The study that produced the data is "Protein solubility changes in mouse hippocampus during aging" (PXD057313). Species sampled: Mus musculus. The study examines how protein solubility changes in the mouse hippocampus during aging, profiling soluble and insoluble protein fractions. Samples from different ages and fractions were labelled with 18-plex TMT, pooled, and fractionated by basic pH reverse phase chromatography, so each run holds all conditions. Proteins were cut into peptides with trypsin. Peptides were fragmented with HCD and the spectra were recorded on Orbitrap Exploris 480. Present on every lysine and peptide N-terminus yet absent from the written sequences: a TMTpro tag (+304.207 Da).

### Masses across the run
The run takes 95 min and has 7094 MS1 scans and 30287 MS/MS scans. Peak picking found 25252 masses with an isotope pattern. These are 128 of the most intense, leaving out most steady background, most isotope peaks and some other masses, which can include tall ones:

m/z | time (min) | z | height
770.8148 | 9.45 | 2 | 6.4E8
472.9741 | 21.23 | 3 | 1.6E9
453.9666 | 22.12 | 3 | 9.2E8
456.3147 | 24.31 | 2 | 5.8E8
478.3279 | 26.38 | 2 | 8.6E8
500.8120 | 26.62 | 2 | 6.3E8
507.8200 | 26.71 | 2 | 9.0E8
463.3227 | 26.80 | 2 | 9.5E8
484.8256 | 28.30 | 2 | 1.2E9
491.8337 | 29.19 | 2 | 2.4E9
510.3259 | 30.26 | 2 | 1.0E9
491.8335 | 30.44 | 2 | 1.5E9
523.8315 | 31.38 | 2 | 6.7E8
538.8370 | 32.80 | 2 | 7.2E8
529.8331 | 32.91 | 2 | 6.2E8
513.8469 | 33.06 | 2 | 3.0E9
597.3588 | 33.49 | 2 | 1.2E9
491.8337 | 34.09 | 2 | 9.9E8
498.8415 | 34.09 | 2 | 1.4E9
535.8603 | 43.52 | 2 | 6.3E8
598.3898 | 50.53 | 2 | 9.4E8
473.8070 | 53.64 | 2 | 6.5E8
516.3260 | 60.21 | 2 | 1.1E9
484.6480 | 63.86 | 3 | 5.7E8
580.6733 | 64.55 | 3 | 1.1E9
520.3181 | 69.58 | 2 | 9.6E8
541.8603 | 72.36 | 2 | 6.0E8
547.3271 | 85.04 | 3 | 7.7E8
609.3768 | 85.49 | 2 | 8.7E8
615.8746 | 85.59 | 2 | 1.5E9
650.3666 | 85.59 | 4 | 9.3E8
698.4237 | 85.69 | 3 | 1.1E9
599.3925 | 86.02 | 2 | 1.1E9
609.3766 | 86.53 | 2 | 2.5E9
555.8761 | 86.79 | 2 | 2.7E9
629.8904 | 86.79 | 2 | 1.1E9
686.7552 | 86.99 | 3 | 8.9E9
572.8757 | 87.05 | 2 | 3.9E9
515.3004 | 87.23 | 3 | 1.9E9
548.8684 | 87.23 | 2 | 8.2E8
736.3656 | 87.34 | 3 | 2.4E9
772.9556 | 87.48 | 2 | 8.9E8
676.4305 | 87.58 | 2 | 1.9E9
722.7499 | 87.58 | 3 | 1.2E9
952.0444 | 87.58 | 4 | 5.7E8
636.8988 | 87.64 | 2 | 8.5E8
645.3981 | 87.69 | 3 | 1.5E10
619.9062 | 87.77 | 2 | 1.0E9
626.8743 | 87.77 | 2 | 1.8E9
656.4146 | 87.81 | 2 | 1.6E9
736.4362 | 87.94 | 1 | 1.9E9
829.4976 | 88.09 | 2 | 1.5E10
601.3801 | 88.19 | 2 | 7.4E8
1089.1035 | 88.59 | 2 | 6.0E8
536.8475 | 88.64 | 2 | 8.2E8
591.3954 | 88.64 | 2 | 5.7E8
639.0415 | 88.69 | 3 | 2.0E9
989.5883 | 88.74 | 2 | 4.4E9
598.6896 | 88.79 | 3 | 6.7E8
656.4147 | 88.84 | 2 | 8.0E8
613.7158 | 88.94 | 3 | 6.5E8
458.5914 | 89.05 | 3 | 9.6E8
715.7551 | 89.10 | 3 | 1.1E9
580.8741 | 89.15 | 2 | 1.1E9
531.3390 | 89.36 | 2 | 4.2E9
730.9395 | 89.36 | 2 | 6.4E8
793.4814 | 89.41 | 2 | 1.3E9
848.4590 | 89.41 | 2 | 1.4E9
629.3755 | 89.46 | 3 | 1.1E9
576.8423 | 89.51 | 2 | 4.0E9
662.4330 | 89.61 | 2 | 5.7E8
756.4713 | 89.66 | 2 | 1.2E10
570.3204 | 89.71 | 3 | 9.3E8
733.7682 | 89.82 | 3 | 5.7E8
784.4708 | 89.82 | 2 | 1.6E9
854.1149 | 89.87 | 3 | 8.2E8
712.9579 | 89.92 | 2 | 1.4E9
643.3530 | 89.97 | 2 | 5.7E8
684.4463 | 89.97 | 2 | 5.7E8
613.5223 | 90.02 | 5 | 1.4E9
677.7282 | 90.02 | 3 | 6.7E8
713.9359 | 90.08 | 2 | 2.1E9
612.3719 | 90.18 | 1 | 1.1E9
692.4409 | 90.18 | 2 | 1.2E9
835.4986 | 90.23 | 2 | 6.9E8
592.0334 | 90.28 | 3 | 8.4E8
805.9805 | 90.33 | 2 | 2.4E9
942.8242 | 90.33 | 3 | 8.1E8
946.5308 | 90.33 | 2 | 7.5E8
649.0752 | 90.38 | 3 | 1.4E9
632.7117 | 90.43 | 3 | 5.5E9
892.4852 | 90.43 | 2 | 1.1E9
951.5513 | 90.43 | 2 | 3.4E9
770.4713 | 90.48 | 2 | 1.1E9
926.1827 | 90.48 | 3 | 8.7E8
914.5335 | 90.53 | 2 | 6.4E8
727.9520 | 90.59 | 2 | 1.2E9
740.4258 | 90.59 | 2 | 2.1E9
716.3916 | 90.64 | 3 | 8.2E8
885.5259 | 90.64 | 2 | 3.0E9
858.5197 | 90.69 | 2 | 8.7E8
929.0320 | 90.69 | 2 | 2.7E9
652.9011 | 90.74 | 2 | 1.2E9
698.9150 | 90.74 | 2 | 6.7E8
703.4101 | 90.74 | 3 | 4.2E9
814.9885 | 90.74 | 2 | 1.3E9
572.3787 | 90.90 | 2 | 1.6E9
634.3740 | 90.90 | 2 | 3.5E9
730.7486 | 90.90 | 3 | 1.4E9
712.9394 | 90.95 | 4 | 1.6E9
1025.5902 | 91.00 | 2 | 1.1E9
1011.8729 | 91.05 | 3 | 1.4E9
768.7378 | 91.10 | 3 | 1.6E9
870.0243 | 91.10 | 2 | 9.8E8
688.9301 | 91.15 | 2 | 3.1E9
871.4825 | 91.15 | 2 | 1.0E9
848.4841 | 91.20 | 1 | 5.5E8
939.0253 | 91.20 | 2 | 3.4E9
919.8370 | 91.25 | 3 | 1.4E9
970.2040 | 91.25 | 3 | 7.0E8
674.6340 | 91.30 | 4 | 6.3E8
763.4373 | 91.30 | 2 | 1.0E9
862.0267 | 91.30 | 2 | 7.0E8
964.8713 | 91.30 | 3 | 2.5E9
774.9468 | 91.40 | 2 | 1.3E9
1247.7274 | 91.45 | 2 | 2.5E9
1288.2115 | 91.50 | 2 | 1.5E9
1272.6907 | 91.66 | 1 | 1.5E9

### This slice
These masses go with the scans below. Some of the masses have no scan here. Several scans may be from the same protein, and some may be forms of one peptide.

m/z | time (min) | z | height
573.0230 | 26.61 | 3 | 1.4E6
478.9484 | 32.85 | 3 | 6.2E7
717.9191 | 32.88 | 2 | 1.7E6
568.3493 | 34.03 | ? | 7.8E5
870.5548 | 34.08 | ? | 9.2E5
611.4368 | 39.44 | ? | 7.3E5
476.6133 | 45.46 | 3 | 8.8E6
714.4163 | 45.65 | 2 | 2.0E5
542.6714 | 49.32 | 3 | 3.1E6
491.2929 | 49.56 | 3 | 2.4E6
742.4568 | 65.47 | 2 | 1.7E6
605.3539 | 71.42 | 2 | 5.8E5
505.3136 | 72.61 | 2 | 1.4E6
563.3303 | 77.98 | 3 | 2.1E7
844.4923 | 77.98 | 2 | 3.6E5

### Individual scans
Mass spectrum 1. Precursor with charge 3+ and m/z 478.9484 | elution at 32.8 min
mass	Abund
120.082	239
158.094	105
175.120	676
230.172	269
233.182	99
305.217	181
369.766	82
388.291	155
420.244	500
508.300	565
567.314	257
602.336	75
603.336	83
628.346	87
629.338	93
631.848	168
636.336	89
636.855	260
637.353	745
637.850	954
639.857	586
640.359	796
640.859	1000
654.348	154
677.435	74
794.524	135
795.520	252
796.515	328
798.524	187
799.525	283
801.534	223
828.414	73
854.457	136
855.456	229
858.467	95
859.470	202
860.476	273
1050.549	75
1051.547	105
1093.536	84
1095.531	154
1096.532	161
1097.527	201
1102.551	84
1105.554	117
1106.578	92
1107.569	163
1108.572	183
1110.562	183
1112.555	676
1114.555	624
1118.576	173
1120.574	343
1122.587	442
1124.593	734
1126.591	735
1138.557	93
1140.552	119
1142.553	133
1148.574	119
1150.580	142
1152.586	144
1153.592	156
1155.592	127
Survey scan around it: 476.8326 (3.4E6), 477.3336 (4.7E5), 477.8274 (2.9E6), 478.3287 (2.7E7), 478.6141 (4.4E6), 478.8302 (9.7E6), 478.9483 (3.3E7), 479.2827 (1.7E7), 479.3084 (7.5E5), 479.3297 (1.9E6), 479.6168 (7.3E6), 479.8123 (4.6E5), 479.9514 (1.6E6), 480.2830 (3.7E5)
Assignments: {"175.120": "y1 +R", "508.300": "y6++", "420.244": "b1 +D", "567.314": "b2 +F", "654.348": "b3 +S", "828.414": "b5 +SS", "158.094": "y1-NH3", "677.435": "y3-NH3", "636.336": "b3-H2O", "120.082": "imm F", "305.217": "whole tag"}
Match: DFSSSKR - good
Protein: Syntaxin-binding protein 1 (Stxbp1, O08599)

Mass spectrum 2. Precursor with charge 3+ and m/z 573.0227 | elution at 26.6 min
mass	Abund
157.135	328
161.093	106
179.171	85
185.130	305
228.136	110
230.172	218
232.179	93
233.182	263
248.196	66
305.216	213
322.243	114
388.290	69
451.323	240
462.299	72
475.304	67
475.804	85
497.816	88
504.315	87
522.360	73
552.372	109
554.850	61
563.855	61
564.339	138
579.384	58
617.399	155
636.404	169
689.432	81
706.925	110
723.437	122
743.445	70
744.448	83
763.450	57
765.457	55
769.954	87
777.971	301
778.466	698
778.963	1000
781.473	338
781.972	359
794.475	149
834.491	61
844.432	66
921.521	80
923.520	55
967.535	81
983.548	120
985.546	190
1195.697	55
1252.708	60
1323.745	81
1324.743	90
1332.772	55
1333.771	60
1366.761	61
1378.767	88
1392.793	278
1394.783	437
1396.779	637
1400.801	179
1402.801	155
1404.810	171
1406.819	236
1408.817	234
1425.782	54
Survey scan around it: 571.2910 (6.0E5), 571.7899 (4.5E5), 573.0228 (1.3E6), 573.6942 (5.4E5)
Assignments: {"451.323": "y1 +K", "522.360": "y2 +A", "579.384": "y3 +G", "636.404": "y4 +G", "723.437": "y5 +S", "794.475": "y6 +A", "923.520": "y7 +E", "462.299": "b3++ +GKE", "497.816": "b4++ +A", "1195.697": "b7 +SGG", "305.216": "whole tag"}
Match: GKEASGGAK - good
Protein: Regulator of G-protein signaling 7-binding protein (Rgs7bp, Q8BQP9)

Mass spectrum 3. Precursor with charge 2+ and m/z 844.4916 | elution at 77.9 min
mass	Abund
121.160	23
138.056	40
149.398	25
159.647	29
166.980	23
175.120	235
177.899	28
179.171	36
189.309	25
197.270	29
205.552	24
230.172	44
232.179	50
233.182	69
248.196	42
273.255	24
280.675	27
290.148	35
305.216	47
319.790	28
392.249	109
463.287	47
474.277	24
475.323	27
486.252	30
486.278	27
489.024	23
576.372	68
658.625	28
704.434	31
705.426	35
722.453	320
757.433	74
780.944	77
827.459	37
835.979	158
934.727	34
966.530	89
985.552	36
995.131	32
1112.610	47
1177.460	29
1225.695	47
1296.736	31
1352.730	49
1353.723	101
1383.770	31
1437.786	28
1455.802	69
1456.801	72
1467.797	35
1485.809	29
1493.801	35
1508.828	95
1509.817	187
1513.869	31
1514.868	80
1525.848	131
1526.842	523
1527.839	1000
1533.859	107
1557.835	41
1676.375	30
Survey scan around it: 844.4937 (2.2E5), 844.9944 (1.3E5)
Assignments: {"175.120": "y1 +R", "290.148": "y2 +D", "722.453": "y3 +K", "1112.610": "y6 +QFD", "1225.695": "y7 +L", "1296.736": "y8 +A", "392.249": "b1 +S", "463.287": "b2 +A", "576.372": "b3 +L", "704.434": "b4 +Q", "966.530": "b6 +FD", "1513.869": "b8 +KD", "757.433": "b8++", "705.426": "y3-NH3", "835.979": "precursor-NH3++", "305.216": "whole tag"}
Match: SALQFDKDR - firm
Protein: Rootletin (Crocc, Q8CJ40)

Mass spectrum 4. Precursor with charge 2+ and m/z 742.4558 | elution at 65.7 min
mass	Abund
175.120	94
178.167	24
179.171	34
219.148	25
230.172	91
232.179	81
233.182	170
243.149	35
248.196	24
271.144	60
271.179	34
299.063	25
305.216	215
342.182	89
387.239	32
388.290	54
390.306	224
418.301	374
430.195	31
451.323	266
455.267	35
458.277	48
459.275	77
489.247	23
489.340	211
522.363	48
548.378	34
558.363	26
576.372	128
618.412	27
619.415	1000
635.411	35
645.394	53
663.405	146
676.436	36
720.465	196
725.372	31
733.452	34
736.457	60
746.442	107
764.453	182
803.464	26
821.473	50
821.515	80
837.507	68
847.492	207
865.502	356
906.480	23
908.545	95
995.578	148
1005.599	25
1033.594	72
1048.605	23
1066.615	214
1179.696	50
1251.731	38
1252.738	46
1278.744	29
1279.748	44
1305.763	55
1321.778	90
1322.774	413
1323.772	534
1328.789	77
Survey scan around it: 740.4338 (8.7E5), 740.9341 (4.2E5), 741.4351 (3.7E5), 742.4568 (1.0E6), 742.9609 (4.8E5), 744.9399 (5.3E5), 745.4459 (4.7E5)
Assignments: {"451.323": "y1 +K", "522.363": "y2 +A", "619.415": "y3 +P", "720.465": "y4 +T", "821.515": "y5 +T", "908.545": "y6 +S", "995.578": "y7 +S", "1066.615": "y8 +A", "418.301": "b1 +I", "489.340": "b2 +A", "576.372": "b3 +S", "663.405": "b4 +S", "764.453": "b5 +T", "865.502": "b6 +T", "1033.594": "b8 +PA", "1048.605": "y8-H2O", "558.363": "b3-H2O", "645.394": "b4-H2O", "746.442": "b5-H2O", "847.492": "b6-H2O", "390.306": "a1", "548.378": "a3", "635.411": "a4", "736.457": "a5", "837.507": "a6", "1005.599": "a8", "733.452": "precursor-H2O++", "305.216": "whole tag"}
Match: IASSTTPAK - firm
Protein: E3 ubiquitin-protein ligase RBBP6 (Rbbp6, P97868)

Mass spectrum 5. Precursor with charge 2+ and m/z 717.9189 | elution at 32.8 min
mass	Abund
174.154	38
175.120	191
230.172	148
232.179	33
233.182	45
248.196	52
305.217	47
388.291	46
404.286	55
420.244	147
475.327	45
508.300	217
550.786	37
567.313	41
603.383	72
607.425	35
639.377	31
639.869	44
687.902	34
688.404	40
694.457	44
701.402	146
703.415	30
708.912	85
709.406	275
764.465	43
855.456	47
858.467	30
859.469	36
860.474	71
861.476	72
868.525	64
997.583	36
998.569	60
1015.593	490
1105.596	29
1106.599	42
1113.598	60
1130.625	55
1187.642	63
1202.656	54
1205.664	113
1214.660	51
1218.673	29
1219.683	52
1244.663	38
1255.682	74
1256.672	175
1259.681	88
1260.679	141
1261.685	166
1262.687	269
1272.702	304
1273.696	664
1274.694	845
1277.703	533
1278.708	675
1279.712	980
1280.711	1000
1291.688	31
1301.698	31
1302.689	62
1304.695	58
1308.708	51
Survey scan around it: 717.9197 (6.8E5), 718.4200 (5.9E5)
The same neutral mass as scan 1, at another charge and at about the same time. Recurring here: scan 1's b1, b2, y1 and y6++.
Assignments: {"175.120": "y1 +R", "607.425": "y2 +K", "694.457": "y3 +S", "868.525": "y5 +SS", "1015.593": "y6 +F", "508.300": "y6++", "420.244": "b1 +D", "567.313": "b2 +F", "764.465": "y4-NH3", "997.583": "y6-H2O", "998.569": "y6-NH3", "708.912": "precursor-H2O++", "709.406": "precursor-NH3++", "305.217": "whole tag"}
Match: DFSSSKR - firm
Protein: Syntaxin-binding protein 1 (Stxbp1, O08599)

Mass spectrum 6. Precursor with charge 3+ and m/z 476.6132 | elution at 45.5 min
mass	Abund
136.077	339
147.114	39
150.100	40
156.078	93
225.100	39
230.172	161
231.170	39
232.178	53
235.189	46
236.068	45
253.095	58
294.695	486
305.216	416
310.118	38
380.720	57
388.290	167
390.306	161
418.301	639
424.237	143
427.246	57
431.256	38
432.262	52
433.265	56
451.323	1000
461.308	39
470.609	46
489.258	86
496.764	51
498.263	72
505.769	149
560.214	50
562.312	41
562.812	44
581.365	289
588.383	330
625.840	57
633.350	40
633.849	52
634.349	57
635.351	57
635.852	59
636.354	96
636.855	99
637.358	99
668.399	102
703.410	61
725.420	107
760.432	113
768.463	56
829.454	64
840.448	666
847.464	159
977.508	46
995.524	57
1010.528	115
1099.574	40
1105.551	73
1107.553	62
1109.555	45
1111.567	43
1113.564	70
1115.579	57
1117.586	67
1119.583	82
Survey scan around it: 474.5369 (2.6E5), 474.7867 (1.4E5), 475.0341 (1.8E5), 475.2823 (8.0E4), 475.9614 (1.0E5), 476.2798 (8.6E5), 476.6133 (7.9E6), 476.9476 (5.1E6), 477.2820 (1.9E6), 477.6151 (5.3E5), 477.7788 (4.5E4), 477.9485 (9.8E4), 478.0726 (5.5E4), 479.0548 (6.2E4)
Assignments: {"451.323": "y1 +K", "588.383": "y2 +H", "294.695": "y2++", "703.410": "y3 +D", "760.432": "y4 +G", "380.720": "y4++", "847.464": "y5 +S", "424.237": "y5++", "1010.528": "y6 +Y", "505.769": "y6++", "418.301": "b1 +L", "581.365": "b2 +Y", "668.399": "b3 +S", "725.420": "b4 +G", "840.448": "b5 +D", "977.508": "b6 +H", "489.258": "b6++", "829.454": "y5-H2O", "496.764": "y6-H2O++", "390.306": "a1", "470.609": "precursor-H2O+++", "225.100": "internal-DH-CO", "253.095": "internal-DH", "310.118": "internal-GDH", "136.077": "imm Y", "305.216": "whole tag"}
Match: LYSGDHK - firm
Protein: UBX domain-containing protein 2B (Ubxn2b, Q0KL01)

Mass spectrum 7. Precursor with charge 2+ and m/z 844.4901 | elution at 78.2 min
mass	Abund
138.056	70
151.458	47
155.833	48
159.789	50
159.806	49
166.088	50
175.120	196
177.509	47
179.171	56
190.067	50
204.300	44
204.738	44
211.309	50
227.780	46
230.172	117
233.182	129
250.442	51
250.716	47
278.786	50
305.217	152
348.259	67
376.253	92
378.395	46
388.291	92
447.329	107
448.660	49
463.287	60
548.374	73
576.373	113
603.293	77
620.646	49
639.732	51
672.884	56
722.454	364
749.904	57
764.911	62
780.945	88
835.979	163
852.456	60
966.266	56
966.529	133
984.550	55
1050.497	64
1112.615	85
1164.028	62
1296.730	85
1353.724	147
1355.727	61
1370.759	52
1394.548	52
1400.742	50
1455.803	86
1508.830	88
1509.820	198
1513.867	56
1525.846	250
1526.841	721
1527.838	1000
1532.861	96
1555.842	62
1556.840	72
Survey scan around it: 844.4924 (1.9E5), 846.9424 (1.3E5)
The same precursor as scan 3 and at about the same time. Recurring here: scan 3's b2, b3, b6, b8, y1, y3, y6 and y8.
Assignments: {"175.120": "y1 +R", "722.454": "y3 +KD", "984.550": "y5 +FD", "1112.615": "y6 +Q", "1296.730": "y8 +AL", "463.287": "b2 +SA", "576.373": "b3 +L", "966.529": "b6 +QFD", "1513.867": "b8 +KD", "548.374": "a3", "835.979": "precursor-NH3++", "305.217": "whole tag"}
Match: SALQFDKDR - firm
Protein: Rootletin (Crocc, Q8CJ40)

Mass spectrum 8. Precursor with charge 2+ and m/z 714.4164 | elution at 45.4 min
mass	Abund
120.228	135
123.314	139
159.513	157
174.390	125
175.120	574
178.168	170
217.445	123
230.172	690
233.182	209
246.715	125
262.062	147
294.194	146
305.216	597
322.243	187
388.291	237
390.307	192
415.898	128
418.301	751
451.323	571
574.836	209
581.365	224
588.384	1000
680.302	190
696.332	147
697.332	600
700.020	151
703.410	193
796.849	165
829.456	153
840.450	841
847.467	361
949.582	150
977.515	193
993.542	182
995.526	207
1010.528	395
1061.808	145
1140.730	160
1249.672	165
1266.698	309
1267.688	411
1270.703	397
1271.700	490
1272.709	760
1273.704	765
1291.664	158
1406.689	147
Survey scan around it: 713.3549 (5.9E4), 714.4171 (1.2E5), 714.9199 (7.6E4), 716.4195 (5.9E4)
Same neutral mass as scan 6, at another charge and at about the same time. Recurring here: scan 6's b2, b5, b6, y1, y2, y3, y5 and y6.
Assignments: {"451.323": "y1 +K", "588.384": "y2 +H", "703.410": "y3 +D", "847.467": "y5 +SG", "1010.528": "y6 +Y", "418.301": "b1 +L", "581.365": "b2 +Y", "840.450": "b5 +SGD", "977.515": "b6 +H", "829.456": "y5-H2O", "390.307": "a1", "305.216": "whole tag"}
Match: LYSGDHK - good
Protein: UBX domain-containing protein 2B (Ubxn2b, Q0KL01)

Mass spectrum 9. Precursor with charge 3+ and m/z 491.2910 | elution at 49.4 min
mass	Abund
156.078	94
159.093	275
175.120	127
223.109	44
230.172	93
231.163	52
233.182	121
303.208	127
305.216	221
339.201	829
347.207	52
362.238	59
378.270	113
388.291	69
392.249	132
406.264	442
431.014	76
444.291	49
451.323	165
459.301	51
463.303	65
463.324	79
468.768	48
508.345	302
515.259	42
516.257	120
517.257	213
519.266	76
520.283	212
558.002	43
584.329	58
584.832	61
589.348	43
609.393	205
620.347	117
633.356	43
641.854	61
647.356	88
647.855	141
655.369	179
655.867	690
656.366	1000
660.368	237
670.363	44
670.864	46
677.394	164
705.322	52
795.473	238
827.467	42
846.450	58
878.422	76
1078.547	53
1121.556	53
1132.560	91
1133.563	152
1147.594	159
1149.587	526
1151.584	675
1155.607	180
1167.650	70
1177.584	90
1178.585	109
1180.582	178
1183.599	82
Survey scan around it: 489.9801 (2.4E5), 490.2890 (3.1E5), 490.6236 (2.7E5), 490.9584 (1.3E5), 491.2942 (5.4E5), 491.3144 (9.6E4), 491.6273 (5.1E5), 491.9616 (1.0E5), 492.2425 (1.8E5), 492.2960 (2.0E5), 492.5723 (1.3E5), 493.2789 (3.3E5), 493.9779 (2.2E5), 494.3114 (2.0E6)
Assignments: {"451.323": "y1 +K", "508.345": "y2 +G", "609.393": "y3 +T", "795.473": "y4 +W", "231.163": "b1++ +R", "677.394": "b3 +TD", "339.201": "b3++", "660.368": "b3-NH3", "846.450": "b4-NH3", "159.093": "imm W", "305.216": "whole tag"}
Match: RTDWTGK - good
Protein: PH-interacting protein (Phip, Q8VDD9)

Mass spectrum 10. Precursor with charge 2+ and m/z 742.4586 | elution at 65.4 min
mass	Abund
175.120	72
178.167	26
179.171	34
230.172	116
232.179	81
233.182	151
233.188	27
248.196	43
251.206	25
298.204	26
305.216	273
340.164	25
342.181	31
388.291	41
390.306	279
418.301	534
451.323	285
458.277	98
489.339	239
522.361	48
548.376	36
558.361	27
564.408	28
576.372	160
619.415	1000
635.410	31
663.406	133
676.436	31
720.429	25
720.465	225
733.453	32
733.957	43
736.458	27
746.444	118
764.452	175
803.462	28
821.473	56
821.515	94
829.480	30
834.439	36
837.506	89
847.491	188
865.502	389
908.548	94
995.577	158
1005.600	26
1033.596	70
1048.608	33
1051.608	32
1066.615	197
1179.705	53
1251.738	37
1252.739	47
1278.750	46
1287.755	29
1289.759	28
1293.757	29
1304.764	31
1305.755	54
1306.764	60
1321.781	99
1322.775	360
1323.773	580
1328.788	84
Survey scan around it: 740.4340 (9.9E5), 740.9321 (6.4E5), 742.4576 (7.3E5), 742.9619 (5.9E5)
The same precursor as scan 4 and at about the same time. Recurring here: scan 4's y1, y2, y3, y4, y5, y6, y7 and y8.
Assignments: {"451.323": "y1 +K", "522.361": "y2 +A", "619.415": "y3 +P", "720.465": "y4 +T", "821.515": "y5 +T", "908.548": "y6 +S", "995.577": "y7 +S", "1066.615": "y8 +A", "418.301": "b1 +I", "489.339": "b2 +A", "576.372": "b3 +S", "663.406": "b4 +S", "764.452": "b5 +T", "865.502": "b6 +T", "1033.596": "b8 +PA", "1048.608": "y8-H2O", "558.361": "b3-H2O", "746.444": "b5-H2O", "847.491": "b6-H2O", "390.306": "a1", "548.376": "a3", "635.410": "a4", "736.458": "a5", "837.506": "a6", "1005.600": "a8", "733.453": "precursor-H2O++", "305.216": "whole tag", "733.957": "precursor-H2O++ isotope"}
Match: IASSTTPAK - firm
Protein: E3 ubiquitin-protein ligase RBBP6 (Rbbp6, P97868)

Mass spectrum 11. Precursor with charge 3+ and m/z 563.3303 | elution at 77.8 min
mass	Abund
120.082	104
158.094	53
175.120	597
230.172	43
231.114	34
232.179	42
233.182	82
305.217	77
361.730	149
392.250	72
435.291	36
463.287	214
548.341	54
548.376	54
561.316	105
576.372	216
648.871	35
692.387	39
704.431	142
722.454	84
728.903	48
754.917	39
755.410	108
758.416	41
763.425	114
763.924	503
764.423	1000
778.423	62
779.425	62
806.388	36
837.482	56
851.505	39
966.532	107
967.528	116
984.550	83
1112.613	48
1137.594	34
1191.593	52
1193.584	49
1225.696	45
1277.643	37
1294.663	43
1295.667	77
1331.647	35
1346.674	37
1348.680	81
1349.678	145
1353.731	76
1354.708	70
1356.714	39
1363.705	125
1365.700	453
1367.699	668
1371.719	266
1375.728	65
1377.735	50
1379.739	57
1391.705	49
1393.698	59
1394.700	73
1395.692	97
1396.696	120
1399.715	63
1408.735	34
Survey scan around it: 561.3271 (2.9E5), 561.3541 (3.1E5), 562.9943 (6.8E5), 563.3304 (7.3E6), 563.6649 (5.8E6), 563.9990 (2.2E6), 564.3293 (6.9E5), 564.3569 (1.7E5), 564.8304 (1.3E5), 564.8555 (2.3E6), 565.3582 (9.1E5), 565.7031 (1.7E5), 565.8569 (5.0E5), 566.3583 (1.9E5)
The same neutral mass as scan 3, in a different charge state and at about the same time. The peaks in common include that scan's b2, b3, b4, b6, y1, y3, y6 and y7.
Assignments: {"175.120": "y1 +R", "722.454": "y3 +KD", "361.730": "y3++", "837.482": "y4 +D", "984.550": "y5 +F", "1112.613": "y6 +Q", "1225.696": "y7 +L", "648.871": "y8++ +A", "392.250": "b1 +S", "463.287": "b2 +A", "576.372": "b3 +L", "704.431": "b4 +Q", "851.505": "b5 +F", "966.532": "b6 +D", "158.094": "y1-NH3", "967.528": "y5-NH3", "435.291": "a2", "548.376": "a3", "120.082": "imm F", "305.217": "whole tag"}
Match: SALQFDKDR - firm
Protein: Rootletin (Crocc, Q8CJ40)

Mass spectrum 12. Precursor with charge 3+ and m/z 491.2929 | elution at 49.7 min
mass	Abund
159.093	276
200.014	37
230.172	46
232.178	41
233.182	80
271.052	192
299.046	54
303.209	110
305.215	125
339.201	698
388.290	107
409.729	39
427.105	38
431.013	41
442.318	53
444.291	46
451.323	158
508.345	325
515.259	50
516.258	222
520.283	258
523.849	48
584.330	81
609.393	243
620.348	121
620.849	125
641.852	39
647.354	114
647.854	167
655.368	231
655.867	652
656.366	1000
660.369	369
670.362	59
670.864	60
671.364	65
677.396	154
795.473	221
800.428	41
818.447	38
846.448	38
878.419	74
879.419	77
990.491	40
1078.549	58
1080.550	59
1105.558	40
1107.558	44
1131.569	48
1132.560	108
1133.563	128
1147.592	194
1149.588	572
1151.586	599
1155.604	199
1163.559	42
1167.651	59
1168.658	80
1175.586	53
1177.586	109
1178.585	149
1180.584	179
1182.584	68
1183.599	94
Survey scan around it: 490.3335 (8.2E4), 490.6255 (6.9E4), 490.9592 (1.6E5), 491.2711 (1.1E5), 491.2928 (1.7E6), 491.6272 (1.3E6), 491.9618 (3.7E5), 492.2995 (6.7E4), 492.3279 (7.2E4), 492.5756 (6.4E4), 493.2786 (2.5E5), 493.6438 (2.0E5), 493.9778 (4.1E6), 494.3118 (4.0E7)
Same precursor as scan 9 and at about the same time. Recurring here: scan 9's b3, b3++, y1, y2, y3 and y4.
Assignments: {"451.323": "y1 +K", "508.345": "y2 +G", "609.393": "y3 +T", "795.473": "y4 +W", "677.396": "b3 +RTD", "339.201": "b3++", "660.369": "b3-NH3", "846.448": "b4-NH3", "159.093": "imm W", "305.215": "whole tag"}
Match: RTDWTGK - good
Protein: PH-interacting protein (Phip, Q8VDD9)

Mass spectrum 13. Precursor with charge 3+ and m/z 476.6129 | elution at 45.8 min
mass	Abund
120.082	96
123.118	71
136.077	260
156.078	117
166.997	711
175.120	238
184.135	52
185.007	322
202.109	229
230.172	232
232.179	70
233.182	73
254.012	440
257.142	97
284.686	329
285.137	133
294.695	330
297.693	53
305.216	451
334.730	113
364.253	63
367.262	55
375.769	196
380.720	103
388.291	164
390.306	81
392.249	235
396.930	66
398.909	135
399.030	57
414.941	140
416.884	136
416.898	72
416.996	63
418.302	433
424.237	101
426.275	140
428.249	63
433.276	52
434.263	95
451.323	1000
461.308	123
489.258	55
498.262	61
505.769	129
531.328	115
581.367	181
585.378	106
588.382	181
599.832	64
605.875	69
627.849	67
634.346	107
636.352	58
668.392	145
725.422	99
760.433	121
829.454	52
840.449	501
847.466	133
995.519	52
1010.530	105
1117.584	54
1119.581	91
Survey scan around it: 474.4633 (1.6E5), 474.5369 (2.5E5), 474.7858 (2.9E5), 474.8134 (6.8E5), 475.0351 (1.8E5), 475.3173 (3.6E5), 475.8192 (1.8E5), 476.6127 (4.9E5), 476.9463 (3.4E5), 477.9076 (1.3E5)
The same precursor as scan 6 and at about the same time. The peaks in common include scan 6's y2, y2++, y4, y4++, y5, y5++, y6 and y6++.
Assignments: {"451.323": "y1 +K", "588.382": "y2 +H", "294.695": "y2++", "760.433": "y4 +GD", "380.720": "y4++", "847.466": "y5 +S", "424.237": "y5++", "1010.530": "y6 +Y", "505.769": "y6++", "418.302": "b1 +L", "581.367": "b2 +Y", "668.392": "b3 +S", "725.422": "b4 +G", "840.449": "b5 +D", "489.258": "b6++ +H", "829.454": "y5-H2O", "390.306": "a1", "136.077": "imm Y", "305.216": "whole tag"}
Match: LYSGDHK - firm
Protein: UBX domain-containing protein 2B (Ubxn2b, Q0KL01)

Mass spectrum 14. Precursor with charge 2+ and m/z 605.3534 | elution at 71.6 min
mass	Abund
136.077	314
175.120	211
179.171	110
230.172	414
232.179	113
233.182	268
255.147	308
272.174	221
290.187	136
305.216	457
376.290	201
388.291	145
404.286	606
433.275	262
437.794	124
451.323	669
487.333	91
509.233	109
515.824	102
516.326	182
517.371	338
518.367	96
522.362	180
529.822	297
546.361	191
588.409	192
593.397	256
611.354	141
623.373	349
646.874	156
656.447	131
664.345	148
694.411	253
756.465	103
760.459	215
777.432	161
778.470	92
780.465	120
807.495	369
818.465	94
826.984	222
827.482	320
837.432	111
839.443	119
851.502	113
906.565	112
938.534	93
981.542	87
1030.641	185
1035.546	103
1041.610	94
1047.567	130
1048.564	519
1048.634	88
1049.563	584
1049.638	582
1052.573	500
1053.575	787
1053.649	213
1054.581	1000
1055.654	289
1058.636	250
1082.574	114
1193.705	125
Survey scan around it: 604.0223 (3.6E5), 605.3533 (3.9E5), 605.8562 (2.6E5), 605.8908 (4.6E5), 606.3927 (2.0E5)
Assignments: {"175.120": "y1 +R", "272.174": "y2 +P", "664.345": "y6", "777.432": "y7 +I", "433.275": "b1 +Q", "546.361": "b2 +I", "780.465": "b4 +FS", "851.502": "b5 +A", "938.534": "b6 +S", "255.147": "y2-NH3", "518.367": "a2", "305.216": "whole tag"}
Match: QIFSASPR - good
Protein: Integrator complex subunit 15 (Ints15, Q8BGA7)

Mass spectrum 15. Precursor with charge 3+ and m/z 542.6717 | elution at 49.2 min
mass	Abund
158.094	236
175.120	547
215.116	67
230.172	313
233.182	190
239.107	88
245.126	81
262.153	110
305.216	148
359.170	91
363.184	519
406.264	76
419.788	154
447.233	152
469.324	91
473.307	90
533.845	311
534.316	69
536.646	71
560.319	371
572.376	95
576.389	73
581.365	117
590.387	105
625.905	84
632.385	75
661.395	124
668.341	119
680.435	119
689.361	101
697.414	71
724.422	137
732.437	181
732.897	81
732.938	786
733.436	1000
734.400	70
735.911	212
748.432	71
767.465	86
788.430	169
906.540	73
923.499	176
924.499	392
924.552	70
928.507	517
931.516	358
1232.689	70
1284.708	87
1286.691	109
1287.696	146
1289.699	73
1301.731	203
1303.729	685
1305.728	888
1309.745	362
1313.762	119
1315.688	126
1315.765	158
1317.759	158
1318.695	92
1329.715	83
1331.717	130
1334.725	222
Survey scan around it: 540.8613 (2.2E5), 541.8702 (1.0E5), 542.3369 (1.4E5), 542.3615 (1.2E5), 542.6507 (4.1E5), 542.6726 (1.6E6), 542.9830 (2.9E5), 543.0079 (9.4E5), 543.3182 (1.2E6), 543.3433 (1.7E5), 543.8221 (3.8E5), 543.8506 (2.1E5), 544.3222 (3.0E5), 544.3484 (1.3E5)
Assignments: {"175.120": "y1 +R", "262.153": "y2 +S", "447.233": "y4 +AN", "560.319": "y5 +I", "689.361": "y6 +E", "788.430": "y7 +V", "406.264": "b1 +T", "419.788": "b2++ +K", "469.324": "b3++ +V", "533.845": "b4++ +E", "590.387": "b5++ +I", "625.905": "b6++ +A", "158.094": "y1-NH3", "245.126": "y2-NH3", "359.170": "y3-NH3", "215.116": "y4-H2O++", "305.216": "whole tag"}
Match: TKVEIANSR - firm
Protein: Junctophilin-1 (Jph1, Q9ET80)

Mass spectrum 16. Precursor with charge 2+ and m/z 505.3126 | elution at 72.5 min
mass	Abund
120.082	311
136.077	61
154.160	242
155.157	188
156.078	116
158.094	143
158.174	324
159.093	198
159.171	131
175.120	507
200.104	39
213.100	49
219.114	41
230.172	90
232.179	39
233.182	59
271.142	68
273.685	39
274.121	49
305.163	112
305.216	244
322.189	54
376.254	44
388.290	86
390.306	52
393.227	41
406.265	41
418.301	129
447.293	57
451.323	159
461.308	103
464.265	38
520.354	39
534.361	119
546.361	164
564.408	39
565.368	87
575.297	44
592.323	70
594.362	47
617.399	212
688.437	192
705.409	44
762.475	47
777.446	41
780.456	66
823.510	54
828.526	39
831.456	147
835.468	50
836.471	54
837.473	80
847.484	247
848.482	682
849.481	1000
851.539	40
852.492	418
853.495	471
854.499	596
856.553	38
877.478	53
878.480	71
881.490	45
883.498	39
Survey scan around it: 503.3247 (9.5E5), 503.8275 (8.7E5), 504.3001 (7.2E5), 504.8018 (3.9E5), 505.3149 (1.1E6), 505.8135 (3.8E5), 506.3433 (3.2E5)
Assignments: {"175.120": "y1 +R", "322.189": "y2 +F", "393.227": "y3 +A", "464.265": "y4 +A", "592.323": "y6 +GA", "418.301": "b1 +L", "546.361": "b3 +GA", "617.399": "b4 +A", "688.437": "b5 +A", "158.094": "y1-NH3", "305.163": "y2-NH3", "575.297": "y6-NH3", "390.306": "a1", "200.104": "internal-GAA", "271.142": "internal-GAAA", "120.082": "imm F", "305.216": "whole tag"}
Match: LGAAAFR - speculative; alternatively GLAAAFR - speculative
The peaks leave doubt about the order of one residue pair.

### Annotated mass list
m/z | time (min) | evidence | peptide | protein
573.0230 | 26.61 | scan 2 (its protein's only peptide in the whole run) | GKEASGGAK | Rgs7bp (rests on one peptide)
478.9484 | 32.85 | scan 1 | DFSSSKR | Stxbp1
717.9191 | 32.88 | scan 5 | DFSSSKR | Stxbp1
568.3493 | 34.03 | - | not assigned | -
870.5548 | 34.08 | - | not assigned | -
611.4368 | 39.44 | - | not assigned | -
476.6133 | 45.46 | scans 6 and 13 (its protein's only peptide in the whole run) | LYSGDHK | Ubxn2b (rests on one peptide)
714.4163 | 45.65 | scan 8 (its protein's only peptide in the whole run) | LYSGDHK | Ubxn2b (rests on one peptide)
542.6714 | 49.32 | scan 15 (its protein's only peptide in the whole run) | TKVEIANSR | Jph1 (rests on one peptide)
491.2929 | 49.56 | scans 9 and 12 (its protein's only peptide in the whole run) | RTDWTGK | Phip (rests on one peptide)
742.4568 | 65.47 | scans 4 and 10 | IASSTTPAK | Rbbp6
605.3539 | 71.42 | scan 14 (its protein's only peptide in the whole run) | QIFSASPR | Ints15 (rests on one peptide)
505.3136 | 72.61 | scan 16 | LGAAAFR (only a guess) | -
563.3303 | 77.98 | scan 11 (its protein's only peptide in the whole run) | SALQFDKDR | Crocc (rests on one peptide)
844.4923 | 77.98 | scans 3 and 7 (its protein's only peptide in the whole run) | SALQFDKDR | Crocc (rests on one peptide)